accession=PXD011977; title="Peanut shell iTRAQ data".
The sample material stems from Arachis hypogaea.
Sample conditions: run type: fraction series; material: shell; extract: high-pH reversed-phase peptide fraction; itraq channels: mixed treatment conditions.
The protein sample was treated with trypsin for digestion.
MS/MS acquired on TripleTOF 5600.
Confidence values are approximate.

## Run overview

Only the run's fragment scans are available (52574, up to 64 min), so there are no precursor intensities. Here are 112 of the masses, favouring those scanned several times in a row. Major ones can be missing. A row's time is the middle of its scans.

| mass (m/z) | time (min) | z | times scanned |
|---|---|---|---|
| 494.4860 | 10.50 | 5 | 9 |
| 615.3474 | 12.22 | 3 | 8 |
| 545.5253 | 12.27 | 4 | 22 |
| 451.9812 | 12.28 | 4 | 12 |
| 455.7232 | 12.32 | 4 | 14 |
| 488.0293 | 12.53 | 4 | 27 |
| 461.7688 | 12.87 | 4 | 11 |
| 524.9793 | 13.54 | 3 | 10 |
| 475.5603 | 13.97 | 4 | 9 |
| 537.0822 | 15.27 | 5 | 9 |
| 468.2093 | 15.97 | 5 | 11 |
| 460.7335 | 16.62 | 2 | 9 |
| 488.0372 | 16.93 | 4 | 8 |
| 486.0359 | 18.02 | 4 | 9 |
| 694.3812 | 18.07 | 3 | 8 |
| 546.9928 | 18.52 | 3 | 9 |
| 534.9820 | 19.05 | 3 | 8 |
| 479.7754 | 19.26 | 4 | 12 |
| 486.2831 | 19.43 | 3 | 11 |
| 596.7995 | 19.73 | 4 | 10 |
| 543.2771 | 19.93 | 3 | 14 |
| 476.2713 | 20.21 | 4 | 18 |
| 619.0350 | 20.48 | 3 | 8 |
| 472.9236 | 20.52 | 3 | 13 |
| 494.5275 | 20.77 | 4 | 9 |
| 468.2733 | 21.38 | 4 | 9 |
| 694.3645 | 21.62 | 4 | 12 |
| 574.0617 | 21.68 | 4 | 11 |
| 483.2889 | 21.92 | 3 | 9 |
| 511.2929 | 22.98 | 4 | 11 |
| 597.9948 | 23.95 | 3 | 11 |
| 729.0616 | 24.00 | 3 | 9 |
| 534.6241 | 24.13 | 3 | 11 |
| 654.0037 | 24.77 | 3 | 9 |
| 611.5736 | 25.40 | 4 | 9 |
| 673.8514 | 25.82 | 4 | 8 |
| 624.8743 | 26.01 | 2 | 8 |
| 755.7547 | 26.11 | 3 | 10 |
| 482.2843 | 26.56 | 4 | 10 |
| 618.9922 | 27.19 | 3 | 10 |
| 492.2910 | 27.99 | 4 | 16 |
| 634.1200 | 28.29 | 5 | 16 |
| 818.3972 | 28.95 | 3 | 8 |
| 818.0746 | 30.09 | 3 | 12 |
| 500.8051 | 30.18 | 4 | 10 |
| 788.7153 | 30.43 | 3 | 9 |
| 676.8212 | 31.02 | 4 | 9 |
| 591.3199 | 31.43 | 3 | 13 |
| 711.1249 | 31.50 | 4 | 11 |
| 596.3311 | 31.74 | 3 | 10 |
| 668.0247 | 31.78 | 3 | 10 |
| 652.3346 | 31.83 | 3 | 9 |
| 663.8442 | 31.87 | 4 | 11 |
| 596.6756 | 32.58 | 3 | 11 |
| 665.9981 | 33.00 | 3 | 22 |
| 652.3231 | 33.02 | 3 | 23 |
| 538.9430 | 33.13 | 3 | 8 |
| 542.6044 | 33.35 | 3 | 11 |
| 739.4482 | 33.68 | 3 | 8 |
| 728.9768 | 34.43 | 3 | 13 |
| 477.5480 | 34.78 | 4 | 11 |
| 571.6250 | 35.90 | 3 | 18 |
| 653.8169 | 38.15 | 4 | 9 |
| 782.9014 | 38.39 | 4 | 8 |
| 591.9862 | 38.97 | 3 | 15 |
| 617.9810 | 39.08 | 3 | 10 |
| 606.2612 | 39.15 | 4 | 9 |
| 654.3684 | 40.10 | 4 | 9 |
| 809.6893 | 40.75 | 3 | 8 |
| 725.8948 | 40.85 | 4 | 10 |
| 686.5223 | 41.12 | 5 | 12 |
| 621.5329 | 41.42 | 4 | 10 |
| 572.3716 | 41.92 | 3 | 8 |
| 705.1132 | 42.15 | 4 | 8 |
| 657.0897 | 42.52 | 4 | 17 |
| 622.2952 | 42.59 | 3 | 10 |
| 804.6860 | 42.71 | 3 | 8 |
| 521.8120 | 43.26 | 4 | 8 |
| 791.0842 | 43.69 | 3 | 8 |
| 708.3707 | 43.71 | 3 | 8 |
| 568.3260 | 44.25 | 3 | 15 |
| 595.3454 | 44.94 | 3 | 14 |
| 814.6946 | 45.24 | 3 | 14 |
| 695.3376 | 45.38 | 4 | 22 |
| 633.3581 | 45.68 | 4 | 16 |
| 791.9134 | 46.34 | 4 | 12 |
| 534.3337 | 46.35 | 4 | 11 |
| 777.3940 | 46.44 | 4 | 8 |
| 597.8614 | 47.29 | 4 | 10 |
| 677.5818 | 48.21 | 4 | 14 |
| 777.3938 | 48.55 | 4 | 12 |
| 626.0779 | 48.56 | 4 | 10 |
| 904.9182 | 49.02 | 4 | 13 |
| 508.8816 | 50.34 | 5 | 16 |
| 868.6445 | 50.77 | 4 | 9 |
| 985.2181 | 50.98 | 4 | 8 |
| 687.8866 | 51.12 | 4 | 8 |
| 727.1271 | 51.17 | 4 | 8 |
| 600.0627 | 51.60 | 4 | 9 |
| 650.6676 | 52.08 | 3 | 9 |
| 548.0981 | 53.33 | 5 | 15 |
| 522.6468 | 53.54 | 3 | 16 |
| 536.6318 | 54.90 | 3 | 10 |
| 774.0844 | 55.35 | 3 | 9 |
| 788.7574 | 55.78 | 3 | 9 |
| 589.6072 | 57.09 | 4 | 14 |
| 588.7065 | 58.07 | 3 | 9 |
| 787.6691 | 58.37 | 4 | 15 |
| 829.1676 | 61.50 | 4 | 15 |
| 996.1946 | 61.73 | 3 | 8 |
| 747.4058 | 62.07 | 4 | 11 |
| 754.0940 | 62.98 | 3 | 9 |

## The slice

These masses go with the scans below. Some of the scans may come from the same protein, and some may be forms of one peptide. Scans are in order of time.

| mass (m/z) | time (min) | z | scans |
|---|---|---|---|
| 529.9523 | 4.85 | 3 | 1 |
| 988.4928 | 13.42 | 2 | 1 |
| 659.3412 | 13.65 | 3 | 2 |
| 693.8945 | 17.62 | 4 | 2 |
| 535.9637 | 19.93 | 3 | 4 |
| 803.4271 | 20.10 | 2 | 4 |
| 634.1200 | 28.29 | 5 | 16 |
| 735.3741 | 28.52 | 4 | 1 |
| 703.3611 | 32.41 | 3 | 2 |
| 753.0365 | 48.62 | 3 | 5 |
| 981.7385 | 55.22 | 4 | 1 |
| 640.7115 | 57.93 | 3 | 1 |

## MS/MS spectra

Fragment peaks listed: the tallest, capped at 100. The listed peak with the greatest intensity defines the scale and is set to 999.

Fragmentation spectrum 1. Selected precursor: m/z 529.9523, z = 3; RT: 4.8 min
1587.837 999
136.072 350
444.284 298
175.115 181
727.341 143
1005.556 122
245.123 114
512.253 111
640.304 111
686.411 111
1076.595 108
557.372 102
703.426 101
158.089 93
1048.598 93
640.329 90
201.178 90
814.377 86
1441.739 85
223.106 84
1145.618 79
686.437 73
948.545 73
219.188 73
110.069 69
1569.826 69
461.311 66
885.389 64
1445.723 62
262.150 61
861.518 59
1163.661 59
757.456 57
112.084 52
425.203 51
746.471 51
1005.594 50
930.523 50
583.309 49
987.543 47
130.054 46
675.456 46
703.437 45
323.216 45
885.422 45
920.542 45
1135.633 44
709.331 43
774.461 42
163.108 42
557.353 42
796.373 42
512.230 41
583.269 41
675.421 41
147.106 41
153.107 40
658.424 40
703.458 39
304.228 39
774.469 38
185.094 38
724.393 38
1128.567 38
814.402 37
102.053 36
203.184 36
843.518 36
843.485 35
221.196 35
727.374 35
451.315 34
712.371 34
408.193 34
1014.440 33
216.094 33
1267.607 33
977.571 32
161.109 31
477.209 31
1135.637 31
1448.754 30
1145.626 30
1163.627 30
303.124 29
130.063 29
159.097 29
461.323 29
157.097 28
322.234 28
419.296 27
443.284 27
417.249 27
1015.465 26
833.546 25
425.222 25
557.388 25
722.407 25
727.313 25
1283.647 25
Labelled peaks:
262.150: y2 +SR
425.222: y3 +Y
512.253: y4 +S
640.304: y6 +GA
727.341: y7 +S
814.377: y8 +S
885.422: y9 +A
1014.440: y10 +E
461.311: b1 +[+304.2054]-R
703.437: b3 +LE
774.469: b4 +A
861.518: b5 +S
948.545: b6 +S
1005.556: b7 +G
1076.595: b8 +A
1163.627: b9 +S
245.123: y2-NH3
408.193: y3-NH3
709.331: y7-H2O
796.373: y8-H2O
557.372: b2-NH3
686.411: b3-NH3
757.456: b4-NH3
843.485: b5-H2O
930.523: b6-H2O
987.543: b7-H2O
1145.618: b9-H2O
675.456: a3
920.542: a6
977.571: a7
1048.598: a8
1135.633: a9
1587.837: p
102.053: imm(E)
Top hit: [+304.2054]-RLEASSGASYSR
Match confidence: confident, 99%
Source protein: Peroxisomal membrane protein PEX14 (Ahy_A09g046426, A0A445BPR9)

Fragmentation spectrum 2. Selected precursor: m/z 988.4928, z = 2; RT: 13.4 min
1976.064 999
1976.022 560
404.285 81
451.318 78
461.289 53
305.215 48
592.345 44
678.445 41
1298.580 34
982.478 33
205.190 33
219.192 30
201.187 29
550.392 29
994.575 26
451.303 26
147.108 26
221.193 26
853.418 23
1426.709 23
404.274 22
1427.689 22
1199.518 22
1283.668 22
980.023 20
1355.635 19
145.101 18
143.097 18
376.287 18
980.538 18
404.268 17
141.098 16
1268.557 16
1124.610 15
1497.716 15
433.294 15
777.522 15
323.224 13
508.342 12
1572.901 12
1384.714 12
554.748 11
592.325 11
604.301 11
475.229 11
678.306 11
Labelled peaks:
451.318: y1 +K[+304.2054]
550.392: y2 +V
678.445: y4 +GA
777.522: y5 +V
994.575: y7 +GC[+57.0215]
1283.668: y9 +C[+57.0215]E
1384.714: y10 +T
404.285: b1 +[+304.2054]-V
592.345: b3 +GM
853.418: b5 +TC[+57.0215]
982.478: b6 +E
1199.518: b8 +GC[+57.0215]
1298.580: b9 +V
1355.635: b10 +G
1497.716: y11-H2O
376.287: a1
980.023: p-NH3++
305.215: whole tag
Top hit: [+304.2054]-VGMTC[+57.0215]EGC[+57.0215]VGAVK[+304.2054]
Match confidence: confident, 99%
Source protein: Copper transport protein (Ahy_A09g042585, A0A444XRZ2)

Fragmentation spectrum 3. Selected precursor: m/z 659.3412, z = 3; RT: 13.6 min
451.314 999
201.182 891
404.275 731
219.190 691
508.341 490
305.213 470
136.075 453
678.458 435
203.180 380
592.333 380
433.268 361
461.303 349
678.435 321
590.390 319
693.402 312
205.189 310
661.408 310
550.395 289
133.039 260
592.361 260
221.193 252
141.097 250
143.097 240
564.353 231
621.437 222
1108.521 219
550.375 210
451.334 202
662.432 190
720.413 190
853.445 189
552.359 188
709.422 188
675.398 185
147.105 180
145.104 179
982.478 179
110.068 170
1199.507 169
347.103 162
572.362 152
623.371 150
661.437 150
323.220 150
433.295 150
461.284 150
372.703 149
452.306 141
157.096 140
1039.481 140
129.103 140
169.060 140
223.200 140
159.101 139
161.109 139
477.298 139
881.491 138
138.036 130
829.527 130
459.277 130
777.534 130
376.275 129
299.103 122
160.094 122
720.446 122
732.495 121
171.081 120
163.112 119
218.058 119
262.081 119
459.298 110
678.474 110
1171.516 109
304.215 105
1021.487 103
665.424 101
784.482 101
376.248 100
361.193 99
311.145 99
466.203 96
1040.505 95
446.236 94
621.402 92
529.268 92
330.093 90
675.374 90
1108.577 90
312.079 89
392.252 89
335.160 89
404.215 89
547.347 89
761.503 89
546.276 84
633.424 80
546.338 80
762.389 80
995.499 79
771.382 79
Same neutral mass as scan 2, in a different charge state and at about the same time. Recurring here: scan 2's b1, b3, b6, b8, y1, y2 and y4.
Labelled peaks:
451.314: y1 +K[+304.2054]
550.395: y2 +V
678.435: y4 +GA
404.275: b1 +[+304.2054]-V
461.303: b2 +G
592.333: b3 +M
693.402: b4 +T
982.478: b6 +C[+57.0215]E
1039.481: b7 +G
1199.507: b8 +C[+57.0215]
661.408: y4-NH3
675.374: b4-H2O
1021.487: b7-H2O
564.353: a3
1171.516: a8
305.213: whole tag
Top hit: [+304.2054]-VGMTC[+57.0215]EGC[+57.0215]VGAVK[+304.2054]
Match confidence: confident, 99%
Source protein: Copper transport protein (Ahy_A09g042585, A0A444XRZ2)

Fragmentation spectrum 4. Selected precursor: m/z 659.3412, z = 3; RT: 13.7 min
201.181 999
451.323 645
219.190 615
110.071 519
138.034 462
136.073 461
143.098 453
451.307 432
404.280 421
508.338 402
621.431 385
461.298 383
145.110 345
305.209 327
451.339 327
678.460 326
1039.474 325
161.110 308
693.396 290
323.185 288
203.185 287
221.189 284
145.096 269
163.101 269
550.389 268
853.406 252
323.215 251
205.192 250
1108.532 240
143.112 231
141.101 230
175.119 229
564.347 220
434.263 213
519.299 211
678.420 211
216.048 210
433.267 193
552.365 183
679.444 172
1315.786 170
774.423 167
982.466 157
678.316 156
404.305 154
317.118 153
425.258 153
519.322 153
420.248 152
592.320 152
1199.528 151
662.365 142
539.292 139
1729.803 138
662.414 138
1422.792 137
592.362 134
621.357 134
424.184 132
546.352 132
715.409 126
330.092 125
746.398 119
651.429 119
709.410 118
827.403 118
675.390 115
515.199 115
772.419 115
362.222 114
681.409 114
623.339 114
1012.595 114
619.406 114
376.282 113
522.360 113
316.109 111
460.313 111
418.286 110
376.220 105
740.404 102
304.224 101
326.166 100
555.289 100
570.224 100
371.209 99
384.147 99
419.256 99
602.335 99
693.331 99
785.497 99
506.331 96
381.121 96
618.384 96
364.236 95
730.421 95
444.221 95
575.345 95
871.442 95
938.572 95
The same precursor as scan 3 and at about the same time. Shared peaks include scan 3's b1, b2, b4, b6, b7, b8, y1 and y2.
Labelled peaks:
451.323: y1 +K[+304.2054]
550.389: y2 +V
621.431: y3 +A
404.280: b1 +[+304.2054]-V
461.298: b2 +G
693.396: b4 +MT
853.406: b5 +C[+57.0215]
982.466: b6 +E
1039.474: b7 +G
1199.528: b8 +C[+57.0215]
675.390: b4-H2O
376.282: a1
564.347: a3
Top hit: [+304.2054]-VGMTC[+57.0215]EGC[+57.0215]VGAVK[+304.2054]
Match confidence: confident, 99%
Source protein: Copper transport protein (Ahy_A09g042585, A0A444XRZ2)

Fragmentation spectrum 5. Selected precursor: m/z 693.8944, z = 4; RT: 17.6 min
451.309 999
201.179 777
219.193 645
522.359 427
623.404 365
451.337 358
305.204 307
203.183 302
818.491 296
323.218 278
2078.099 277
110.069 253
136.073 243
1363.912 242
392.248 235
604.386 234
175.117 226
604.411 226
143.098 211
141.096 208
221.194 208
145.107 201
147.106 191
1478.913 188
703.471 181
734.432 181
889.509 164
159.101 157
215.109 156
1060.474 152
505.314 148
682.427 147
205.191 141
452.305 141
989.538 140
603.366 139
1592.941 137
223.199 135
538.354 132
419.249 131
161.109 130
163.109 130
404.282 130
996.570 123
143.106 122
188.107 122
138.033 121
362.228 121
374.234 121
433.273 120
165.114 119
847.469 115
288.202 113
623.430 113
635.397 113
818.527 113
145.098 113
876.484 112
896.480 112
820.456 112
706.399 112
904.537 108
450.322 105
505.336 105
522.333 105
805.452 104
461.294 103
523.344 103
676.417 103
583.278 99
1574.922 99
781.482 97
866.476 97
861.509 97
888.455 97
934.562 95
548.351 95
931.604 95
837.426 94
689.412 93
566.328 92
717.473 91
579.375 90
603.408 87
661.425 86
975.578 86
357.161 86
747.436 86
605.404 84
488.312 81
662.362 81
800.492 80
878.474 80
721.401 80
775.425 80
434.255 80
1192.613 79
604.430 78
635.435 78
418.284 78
Labelled peaks:
451.309: y1 +K[+304.2054]
522.359: y2 +A
623.404: y3 +T
781.482: y5 +SA
392.248: b1 +[+304.2054]-S
505.336: b2 +I
604.386: b3 +V
703.471: b4 +V
818.491: b5 +D
1363.912: b7 +IK[+304.2054]
1478.913: b8 +N[+0.9840]
1592.941: b10 +GG
889.509: b13++ +AGG
996.570: b15++ +VD
605.404: y3-H2O
676.417: y4-H2O
878.474: y6-H2O
800.492: b5-H2O
1574.922: b10-H2O
689.412: p-H2O++++
661.425: int(DIK[+304.2054])
Top hit: [+304.2054]-SIVVDIK[+304.2054]N[+0.9840]GGAGGVDSATAK[+304.2054]
Match confidence: fairly confident, 95%
Source protein: Carbohydrate-binding-like fold protein (Ahy_A06g027131, A0A445CMQ2)

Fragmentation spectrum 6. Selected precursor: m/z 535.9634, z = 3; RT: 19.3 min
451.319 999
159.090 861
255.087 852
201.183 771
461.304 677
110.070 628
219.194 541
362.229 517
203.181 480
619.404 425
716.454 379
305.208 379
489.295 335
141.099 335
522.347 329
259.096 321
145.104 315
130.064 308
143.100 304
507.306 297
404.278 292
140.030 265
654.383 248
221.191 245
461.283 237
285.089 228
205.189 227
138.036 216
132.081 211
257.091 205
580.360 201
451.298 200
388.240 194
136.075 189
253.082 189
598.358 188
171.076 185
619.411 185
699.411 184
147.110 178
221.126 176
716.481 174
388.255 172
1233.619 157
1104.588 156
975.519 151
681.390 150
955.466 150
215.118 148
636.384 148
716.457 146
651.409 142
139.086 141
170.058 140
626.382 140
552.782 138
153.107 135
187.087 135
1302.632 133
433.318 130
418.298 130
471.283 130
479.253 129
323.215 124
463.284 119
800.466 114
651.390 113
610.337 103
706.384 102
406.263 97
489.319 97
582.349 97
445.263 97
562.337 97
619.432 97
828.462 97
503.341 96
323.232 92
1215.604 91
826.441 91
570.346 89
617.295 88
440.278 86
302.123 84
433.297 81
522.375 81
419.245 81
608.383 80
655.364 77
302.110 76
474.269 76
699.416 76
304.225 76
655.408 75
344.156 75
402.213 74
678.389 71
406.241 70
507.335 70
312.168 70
Labelled peaks:
451.319: y1 +K[+304.2054]
580.360: y2 +E
651.390: y3 +A
406.263: b1 +[+304.2054]-T
507.306: b2 +T
654.383: b3 +F
955.466: b5 +WD
489.295: b2-H2O
626.382: a3
159.090: imm(W)
Top hit: [+304.2054]-TTFWDAEK[+304.2054]
Match confidence: leaning, 75%
Lower-ranked matches: other [doubtful, 25%]
Source protein: Copper transport protein (Ahy_A09g042585, A0A444XRZ2), if the peptide is right

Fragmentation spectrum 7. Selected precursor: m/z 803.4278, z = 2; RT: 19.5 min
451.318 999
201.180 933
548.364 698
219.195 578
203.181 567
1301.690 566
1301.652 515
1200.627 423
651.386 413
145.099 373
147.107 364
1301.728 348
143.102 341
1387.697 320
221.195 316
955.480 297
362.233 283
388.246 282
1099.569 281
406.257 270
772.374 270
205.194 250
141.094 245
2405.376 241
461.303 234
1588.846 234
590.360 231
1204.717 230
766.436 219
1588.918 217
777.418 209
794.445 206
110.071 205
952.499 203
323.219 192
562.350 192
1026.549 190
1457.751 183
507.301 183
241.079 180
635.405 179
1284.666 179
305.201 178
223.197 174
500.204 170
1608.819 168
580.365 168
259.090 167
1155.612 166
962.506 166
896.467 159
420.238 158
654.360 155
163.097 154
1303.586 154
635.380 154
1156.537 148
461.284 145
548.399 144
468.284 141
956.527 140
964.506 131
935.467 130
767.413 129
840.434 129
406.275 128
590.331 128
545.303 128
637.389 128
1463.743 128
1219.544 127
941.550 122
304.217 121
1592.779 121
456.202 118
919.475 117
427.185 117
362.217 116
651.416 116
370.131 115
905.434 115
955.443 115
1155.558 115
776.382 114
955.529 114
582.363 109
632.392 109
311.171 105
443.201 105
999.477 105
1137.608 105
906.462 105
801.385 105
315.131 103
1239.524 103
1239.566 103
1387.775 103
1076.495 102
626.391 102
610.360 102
Labelled peaks:
451.318: y1 +K[+304.2054]
580.365: y2 +E
651.386: y3 +A
766.436: y4 +D
952.499: y5 +W
1099.569: y6 +F
1200.627: y7 +T
406.257: b1 +[+304.2054]-T
507.301: b2 +T
955.480: b5 +FWD
1155.558: b7 +AE
562.350: y2-H2O
935.467: y5-NH3
626.391: a3
794.445: p-H2O++
Top hit: [+304.2054]-TTFWDAEK[+304.2054]
Match confidence: confident, 99%
Source protein: Copper transport protein (Ahy_A09g042585, A0A444XRZ2)

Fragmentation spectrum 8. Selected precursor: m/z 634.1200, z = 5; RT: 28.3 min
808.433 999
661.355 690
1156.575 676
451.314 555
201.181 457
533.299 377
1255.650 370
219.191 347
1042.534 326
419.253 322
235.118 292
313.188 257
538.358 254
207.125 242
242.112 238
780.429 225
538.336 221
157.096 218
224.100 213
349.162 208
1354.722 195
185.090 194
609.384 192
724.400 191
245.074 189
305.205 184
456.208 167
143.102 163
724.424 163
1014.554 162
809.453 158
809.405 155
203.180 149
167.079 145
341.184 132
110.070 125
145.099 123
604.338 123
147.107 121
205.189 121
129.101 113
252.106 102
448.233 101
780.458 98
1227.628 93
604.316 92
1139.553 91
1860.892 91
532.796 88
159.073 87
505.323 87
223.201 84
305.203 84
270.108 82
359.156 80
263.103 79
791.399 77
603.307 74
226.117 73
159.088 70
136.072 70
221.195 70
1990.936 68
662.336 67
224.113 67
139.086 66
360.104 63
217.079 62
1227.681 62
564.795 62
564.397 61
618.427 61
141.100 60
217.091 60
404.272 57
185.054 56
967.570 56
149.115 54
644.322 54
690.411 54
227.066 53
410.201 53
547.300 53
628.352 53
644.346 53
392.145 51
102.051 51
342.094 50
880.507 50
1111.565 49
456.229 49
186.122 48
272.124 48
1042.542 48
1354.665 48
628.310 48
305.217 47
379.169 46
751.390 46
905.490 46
Labelled peaks:
451.314: y1 +K[+304.2054]
538.358: y2 +S
609.384: y3 +A
305.203: y3++
724.424: y4 +D
880.507: y6 +GV
532.796: y8++ +PS
419.253: b1 +[+304.2054]-N
533.299: b2 +N
604.338: b3 +A
661.355: b4 +G
808.433: b5 +F
905.490: b6 +P
1042.534: b7 +H
1156.575: b8 +N
1255.650: b9 +V
1354.722: b10 +V
751.390: b11++ +F
1860.892: b14 +DED
644.322: b4-NH3
791.399: b5-NH3
1139.553: b8-NH3
780.429: a5
129.101: int(GV-CO)
157.096: int(GV)
207.125: int(PH-CO)
235.118: int(PH)
242.112: int(PSG)
263.103: int(FD)
272.124: int(GVD)
313.188: int(NVV)
341.184: int(PSGV)
342.094: int(DED-H2O)
349.162: int(PHN)
359.156: int(SGVD)
360.104: int(DED)
392.145: int(FDE)
448.233: int(PHNV)
456.208: int(PSGVD)
547.300: int(PHNVV)
110.070: imm(H)
Top hit: [+304.2054]-NNAGFPHNVVFDEDEIPSGVDASK[+304.2054]
Match confidence: confident, 99%
Source protein: Plastocyanin (Ahy_B07g088157, A0A444YDW8)

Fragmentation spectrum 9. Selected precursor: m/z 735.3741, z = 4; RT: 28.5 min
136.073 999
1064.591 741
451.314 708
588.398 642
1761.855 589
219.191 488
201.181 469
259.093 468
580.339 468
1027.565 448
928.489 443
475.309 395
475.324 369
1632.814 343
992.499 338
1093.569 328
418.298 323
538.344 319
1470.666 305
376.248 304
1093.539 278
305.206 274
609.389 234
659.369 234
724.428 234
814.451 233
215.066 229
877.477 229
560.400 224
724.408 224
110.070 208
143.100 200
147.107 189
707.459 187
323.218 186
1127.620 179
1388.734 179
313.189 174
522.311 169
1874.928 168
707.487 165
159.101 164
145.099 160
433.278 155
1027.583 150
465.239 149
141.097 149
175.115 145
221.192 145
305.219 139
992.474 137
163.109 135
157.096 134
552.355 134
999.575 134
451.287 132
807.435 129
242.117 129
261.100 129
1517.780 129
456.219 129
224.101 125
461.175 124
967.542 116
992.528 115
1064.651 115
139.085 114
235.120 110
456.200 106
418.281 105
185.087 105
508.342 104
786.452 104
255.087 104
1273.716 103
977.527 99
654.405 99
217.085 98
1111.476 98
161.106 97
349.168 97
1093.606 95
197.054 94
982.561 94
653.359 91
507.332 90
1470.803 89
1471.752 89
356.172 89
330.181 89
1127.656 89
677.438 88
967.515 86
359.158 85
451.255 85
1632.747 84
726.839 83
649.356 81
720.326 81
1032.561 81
Compared with scan 8, the neutral mass is about 228.10 Da lighter. Recurring here: that scan's y1, y2, y3 and y4. Moved by the same mass: that scan's b3 to 376.248 (b1 here), b5 to 580.339 (b3 here), b7 to 814.451 (b5 here), b8 to 928.489 (b6 here), b9 to 1027.565 (b7 here).
Labelled peaks:
451.314: y1 +K[+304.2054]
538.344: y2 +S
609.389: y3 +A
724.408: y4 +D
967.542: y7 +SGV
1064.591: y8 +P
376.248: b1 +[+304.2054]-A
433.278: b2 +G
580.339: b3 +F
814.451: b5 +PH
928.489: b6 +N
1027.565: b7 +V
1273.716: b9 +VF
1388.734: b10 +D
1517.780: b11 +E
1632.814: b12 +D
1761.855: b13 +E
1874.928: b14 +I
659.369: b4-H2O
552.355: a3
999.575: a7
313.189: int(NVV)
359.158: int(SGVD)
110.070: imm(H)
Top hit: [+304.2054]-AGFPHNVVFDEDEIPSGVDASK[+304.2054]
Match confidence: confident, 99%
Source protein: Plastocyanin (Ahy_B07g088157, A0A444YDW8)

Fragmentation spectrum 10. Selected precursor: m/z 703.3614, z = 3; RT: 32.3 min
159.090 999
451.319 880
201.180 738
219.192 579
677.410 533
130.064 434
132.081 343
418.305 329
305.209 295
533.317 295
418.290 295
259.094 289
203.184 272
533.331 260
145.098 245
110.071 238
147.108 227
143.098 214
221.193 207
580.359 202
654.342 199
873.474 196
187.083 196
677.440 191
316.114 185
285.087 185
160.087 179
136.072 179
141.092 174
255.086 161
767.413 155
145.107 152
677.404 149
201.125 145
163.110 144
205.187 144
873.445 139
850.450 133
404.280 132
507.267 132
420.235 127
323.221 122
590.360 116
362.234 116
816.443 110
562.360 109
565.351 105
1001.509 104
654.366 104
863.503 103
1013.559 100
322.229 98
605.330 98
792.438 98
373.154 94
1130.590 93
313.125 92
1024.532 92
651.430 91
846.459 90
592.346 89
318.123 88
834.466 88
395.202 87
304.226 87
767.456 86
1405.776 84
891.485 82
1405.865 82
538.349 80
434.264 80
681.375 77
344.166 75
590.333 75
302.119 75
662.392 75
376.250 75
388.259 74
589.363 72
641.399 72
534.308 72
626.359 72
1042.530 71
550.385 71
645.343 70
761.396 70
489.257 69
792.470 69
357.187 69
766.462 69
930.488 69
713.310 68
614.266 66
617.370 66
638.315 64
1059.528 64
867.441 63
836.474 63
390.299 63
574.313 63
Labelled peaks:
451.319: y1 +K[+304.2054]
580.359: y2 +E
677.410: y3 +P
792.438: y4 +D
418.290: b1 +[+304.2054]-I
533.317: b2 +N[+0.9840]
816.443: b5 +GPE
873.474: b6 +G
1059.528: b7 +W
1130.590: b8 +A
638.315: y8-NH3++
1042.530: b7-NH3
390.299: a1
562.360: a3
159.090: imm(W)
305.209: whole tag
Top hit: [+304.2054]-IN[+0.9840]GPEGWAWDPEK[+304.2054]
Match confidence: confident, 98%
Source protein: Carbohydrate-binding-like fold protein (Ahy_A06g027131, A0A445CMQ2)

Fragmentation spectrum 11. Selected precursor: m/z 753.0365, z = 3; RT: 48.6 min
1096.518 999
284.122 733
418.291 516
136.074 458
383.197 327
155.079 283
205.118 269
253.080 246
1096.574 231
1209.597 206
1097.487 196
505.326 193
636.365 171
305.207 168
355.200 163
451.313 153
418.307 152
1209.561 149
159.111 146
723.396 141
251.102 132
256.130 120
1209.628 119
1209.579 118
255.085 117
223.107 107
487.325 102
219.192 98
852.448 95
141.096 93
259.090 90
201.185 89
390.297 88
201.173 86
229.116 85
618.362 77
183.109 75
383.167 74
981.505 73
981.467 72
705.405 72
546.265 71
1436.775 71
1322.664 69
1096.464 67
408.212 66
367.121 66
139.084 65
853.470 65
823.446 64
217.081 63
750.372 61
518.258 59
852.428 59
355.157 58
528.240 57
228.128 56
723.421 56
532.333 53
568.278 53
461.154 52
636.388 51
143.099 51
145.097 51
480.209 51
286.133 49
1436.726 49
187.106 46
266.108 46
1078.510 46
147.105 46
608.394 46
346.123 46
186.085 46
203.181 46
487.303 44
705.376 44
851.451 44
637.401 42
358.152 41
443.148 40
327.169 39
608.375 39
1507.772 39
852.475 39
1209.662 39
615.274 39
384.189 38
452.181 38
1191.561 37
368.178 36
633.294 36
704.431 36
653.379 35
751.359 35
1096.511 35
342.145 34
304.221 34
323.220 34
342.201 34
Labelled peaks:
205.118: y2 +SV
368.178: y3 +Y
750.372: y7
418.291: b1 +[+304.2054]-I
505.326: b2 +S
636.365: b3 +M
723.396: b4 +S
852.448: b5 +E
981.505: b6 +E
1096.511: b7 +D
1209.597: b8 +L
1322.664: b9 +L
1436.726: b10 +N
1507.772: b11 +A
187.106: y2-H2O
487.325: b2-H2O
618.362: b3-H2O
1078.510: b7-H2O
390.297: a1
608.375: a3
284.122: int(PGE)
342.201: int(DLL)
346.123: int(SEE)
355.157: int(APGE)
461.154: int(SEED)
136.074: imm(Y)
Top hit: [+304.2054]-ISMSEEDLLNAPGEVYSV
Match confidence: confident, 99%
Source protein: Plastocyanin (Ahy_B07g088157, A0A444YDW8)

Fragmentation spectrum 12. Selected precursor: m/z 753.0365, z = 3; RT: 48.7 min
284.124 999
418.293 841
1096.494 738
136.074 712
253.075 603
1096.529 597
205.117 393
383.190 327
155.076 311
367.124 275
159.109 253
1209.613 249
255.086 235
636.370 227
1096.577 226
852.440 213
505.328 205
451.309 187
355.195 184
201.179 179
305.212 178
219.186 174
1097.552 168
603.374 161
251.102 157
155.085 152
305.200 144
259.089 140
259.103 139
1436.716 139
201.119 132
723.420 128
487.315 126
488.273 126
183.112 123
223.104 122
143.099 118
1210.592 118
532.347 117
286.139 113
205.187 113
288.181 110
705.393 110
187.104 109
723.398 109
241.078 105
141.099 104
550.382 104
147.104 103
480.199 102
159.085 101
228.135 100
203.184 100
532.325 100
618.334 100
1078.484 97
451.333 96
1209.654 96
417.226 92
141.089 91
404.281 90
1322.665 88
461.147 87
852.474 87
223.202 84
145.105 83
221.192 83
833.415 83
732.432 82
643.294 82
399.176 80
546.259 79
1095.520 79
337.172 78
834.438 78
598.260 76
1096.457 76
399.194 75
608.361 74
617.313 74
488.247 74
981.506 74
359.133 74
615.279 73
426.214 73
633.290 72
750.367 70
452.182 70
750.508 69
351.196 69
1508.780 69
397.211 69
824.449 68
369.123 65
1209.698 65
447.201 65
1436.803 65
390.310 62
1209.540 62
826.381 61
The same precursor as scan 11 and at about the same time. Recurring here: that scan's b5, b6, b7, b8, b9, b10, y2 and y7.
Labelled peaks:
205.117: y2 +SV
750.367: y7
418.293: b1 +[+304.2054]-I
505.328: b2 +S
636.370: b3 +M
723.398: b4 +S
852.440: b5 +E
981.506: b6 +E
1096.529: b7 +D
1209.613: b8 +L
1322.665: b9 +L
1436.716: b10 +N
187.104: y2-H2O
487.315: b2-H2O
705.393: b4-H2O
834.438: b5-H2O
1078.484: b7-H2O
824.449: a5
284.124: int(PGE)
286.139: int(GEV)
383.190: int(PGEV)
461.147: int(SEED)
633.290: int(PGEVYS)
136.074: imm(Y)
305.212: whole tag
Top hit: [+304.2054]-ISMSEEDLLNAPGEVYSV
Match confidence: confident, 99%
Source protein: Plastocyanin (Ahy_B07g088157, A0A444YDW8)

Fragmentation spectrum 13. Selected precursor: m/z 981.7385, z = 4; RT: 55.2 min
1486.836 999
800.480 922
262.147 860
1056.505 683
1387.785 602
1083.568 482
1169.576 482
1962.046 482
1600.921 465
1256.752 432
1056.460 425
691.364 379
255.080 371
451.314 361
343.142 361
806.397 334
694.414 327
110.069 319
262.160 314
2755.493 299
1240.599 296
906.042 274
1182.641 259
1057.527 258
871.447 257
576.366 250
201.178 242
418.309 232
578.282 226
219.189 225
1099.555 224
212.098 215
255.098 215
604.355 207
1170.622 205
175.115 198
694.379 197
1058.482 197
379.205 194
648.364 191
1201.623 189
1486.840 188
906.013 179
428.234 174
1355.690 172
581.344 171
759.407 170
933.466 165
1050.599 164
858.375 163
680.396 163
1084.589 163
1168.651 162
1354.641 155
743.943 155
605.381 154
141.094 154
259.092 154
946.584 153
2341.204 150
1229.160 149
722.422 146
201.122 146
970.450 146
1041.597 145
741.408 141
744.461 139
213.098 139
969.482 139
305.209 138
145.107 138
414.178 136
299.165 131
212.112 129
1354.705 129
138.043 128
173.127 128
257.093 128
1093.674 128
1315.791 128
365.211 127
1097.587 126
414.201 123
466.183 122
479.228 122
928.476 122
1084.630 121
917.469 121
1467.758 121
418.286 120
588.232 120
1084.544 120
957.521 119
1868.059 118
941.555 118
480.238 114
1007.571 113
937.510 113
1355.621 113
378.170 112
Labelled peaks:
578.282: y5
691.364: y6 +L
806.397: y7 +D
1056.460: y9 +SY
1169.576: y10 +I
1240.599: y11 +A
1354.641: y12 +N
1467.758: y13 +I
1093.674: b4
1256.752: b5 +Y
1387.785: b6 +M
694.414: b6++
1486.840: b7 +V
743.943: b7++
800.480: b8++ +L
906.013: b10++ +PN
1050.599: b13++ +MAS
1229.160: b16++ +IED
2755.493: b19 +INA
1041.597: b13-H2O++
343.142: int(PNM)
414.201: int(DINA)
Top hit: [+304.2054]-K[+304.2054]LENYMVLPNMASIEDINAISYDLC[+57.0215]GSVR
Match confidence: confident, 99%
Source protein: Carbohydrate-binding-like fold protein (Ahy_A06g027131, A0A445CMQ2)

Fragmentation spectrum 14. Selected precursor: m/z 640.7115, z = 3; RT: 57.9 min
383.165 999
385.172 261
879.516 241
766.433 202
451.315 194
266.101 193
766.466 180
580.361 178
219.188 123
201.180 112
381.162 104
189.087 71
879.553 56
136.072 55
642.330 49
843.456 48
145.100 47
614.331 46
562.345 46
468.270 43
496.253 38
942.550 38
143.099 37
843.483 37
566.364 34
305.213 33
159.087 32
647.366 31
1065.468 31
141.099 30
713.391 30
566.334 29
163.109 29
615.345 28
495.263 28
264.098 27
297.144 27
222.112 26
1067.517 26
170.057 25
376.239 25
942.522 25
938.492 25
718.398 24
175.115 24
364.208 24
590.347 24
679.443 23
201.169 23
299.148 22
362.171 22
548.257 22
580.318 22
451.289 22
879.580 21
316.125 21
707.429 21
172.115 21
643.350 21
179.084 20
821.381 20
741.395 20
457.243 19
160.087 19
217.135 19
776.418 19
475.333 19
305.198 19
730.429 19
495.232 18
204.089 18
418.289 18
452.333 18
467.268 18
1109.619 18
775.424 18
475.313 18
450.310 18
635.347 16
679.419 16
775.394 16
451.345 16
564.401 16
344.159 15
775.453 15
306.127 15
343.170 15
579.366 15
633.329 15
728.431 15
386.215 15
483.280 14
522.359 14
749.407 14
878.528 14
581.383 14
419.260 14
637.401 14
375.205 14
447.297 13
Labelled peaks:
451.315: y1 +K[+304.2054]
566.334: y2 +D
679.419: y3 +L
879.553: y5 +SL
468.270: b1 +[+304.2054]-Y
615.345: b2 +F
728.431: b3 +L
843.456: b4 +D
942.522: b5 +V
305.213: whole tag
Top hit: [+304.2054]-YFLDVVSLLDK[+304.2054]
Match confidence: fairly confident, 90%
Source protein: Peroxisomal membrane protein PEX14 (Ahy_A09g046426, A0A445BPR9)

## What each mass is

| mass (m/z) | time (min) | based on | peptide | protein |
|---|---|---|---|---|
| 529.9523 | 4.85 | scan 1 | [+304.2054]-RLEASSGASYSR | Peroxisomal membrane protein PEX14 (A0A445BPR9) |
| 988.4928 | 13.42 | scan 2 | [+304.2054]-VGMTC[+57.0215]EGC[+57.0215]VGAVK[+304.2054] | Copper transport protein (A0A444XRZ2) |
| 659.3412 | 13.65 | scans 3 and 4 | [+304.2054]-VGMTC[+57.0215]EGC[+57.0215]VGAVK[+304.2054] | Copper transport protein (A0A444XRZ2) |
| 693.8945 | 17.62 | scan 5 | [+304.2054]-SIVVDIK[+304.2054]N[+0.9840]GGAGGVDSATAK[+304.2054] | Carbohydrate-binding-like fold protein (A0A445CMQ2) |
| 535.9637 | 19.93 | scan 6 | [+304.2054]-TTFWDAEK[+304.2054] (uncertain) | Copper transport protein (A0A444XRZ2), if the peptide is right |
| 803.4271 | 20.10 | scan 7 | [+304.2054]-TTFWDAEK[+304.2054] | Copper transport protein (A0A444XRZ2) |
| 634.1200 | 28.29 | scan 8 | [+304.2054]-NNAGFPHNVVFDEDEIPSGVDASK[+304.2054] | Plastocyanin (A0A444YDW8) |
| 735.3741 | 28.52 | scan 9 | [+304.2054]-AGFPHNVVFDEDEIPSGVDASK[+304.2054] | Plastocyanin (A0A444YDW8) |
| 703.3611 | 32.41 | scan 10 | [+304.2054]-IN[+0.9840]GPEGWAWDPEK[+304.2054] | Carbohydrate-binding-like fold protein (A0A445CMQ2) |
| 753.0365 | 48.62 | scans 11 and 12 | [+304.2054]-ISMSEEDLLNAPGEVYSV | Plastocyanin (A0A444YDW8) |
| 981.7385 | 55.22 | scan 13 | [+304.2054]-K[+304.2054]LENYMVLPNMASIEDINAISYDLC[+57.0215]GSVR | Carbohydrate-binding-like fold protein (A0A445CMQ2) |
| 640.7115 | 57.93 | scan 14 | [+304.2054]-YFLDVVSLLDK[+304.2054] | Peroxisomal membrane protein PEX14 (A0A445BPR9) |

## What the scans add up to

- Scans 1 and 14: 2 peptides of Peroxisomal membrane protein PEX14 (Ahy_A09g046426, A0A445BPR9). These scans cover residues 225-235 and 249-260 of its 494 residues.
- Scans 2, 3, 4 and 7: 2 peptides of Copper transport protein (Ahy_A09g042585, A0A444XRZ2). These scans cover residues 9-21 and 64-71 of its 74 residues. Scan 6 may belong here too.
- Scans 5, 10 and 13: 3 peptides of Carbohydrate-binding-like fold protein (Ahy_A06g027131, A0A445CMQ2). These scans cover residues 92-104, 385-413 and 705-724 of its 1262 residues.
- Scans 8, 9, 11 and 12: 3 peptides of Plastocyanin (Ahy_B07g088157, A0A444YDW8). These scans cover residues 102-143 of its 170 residues.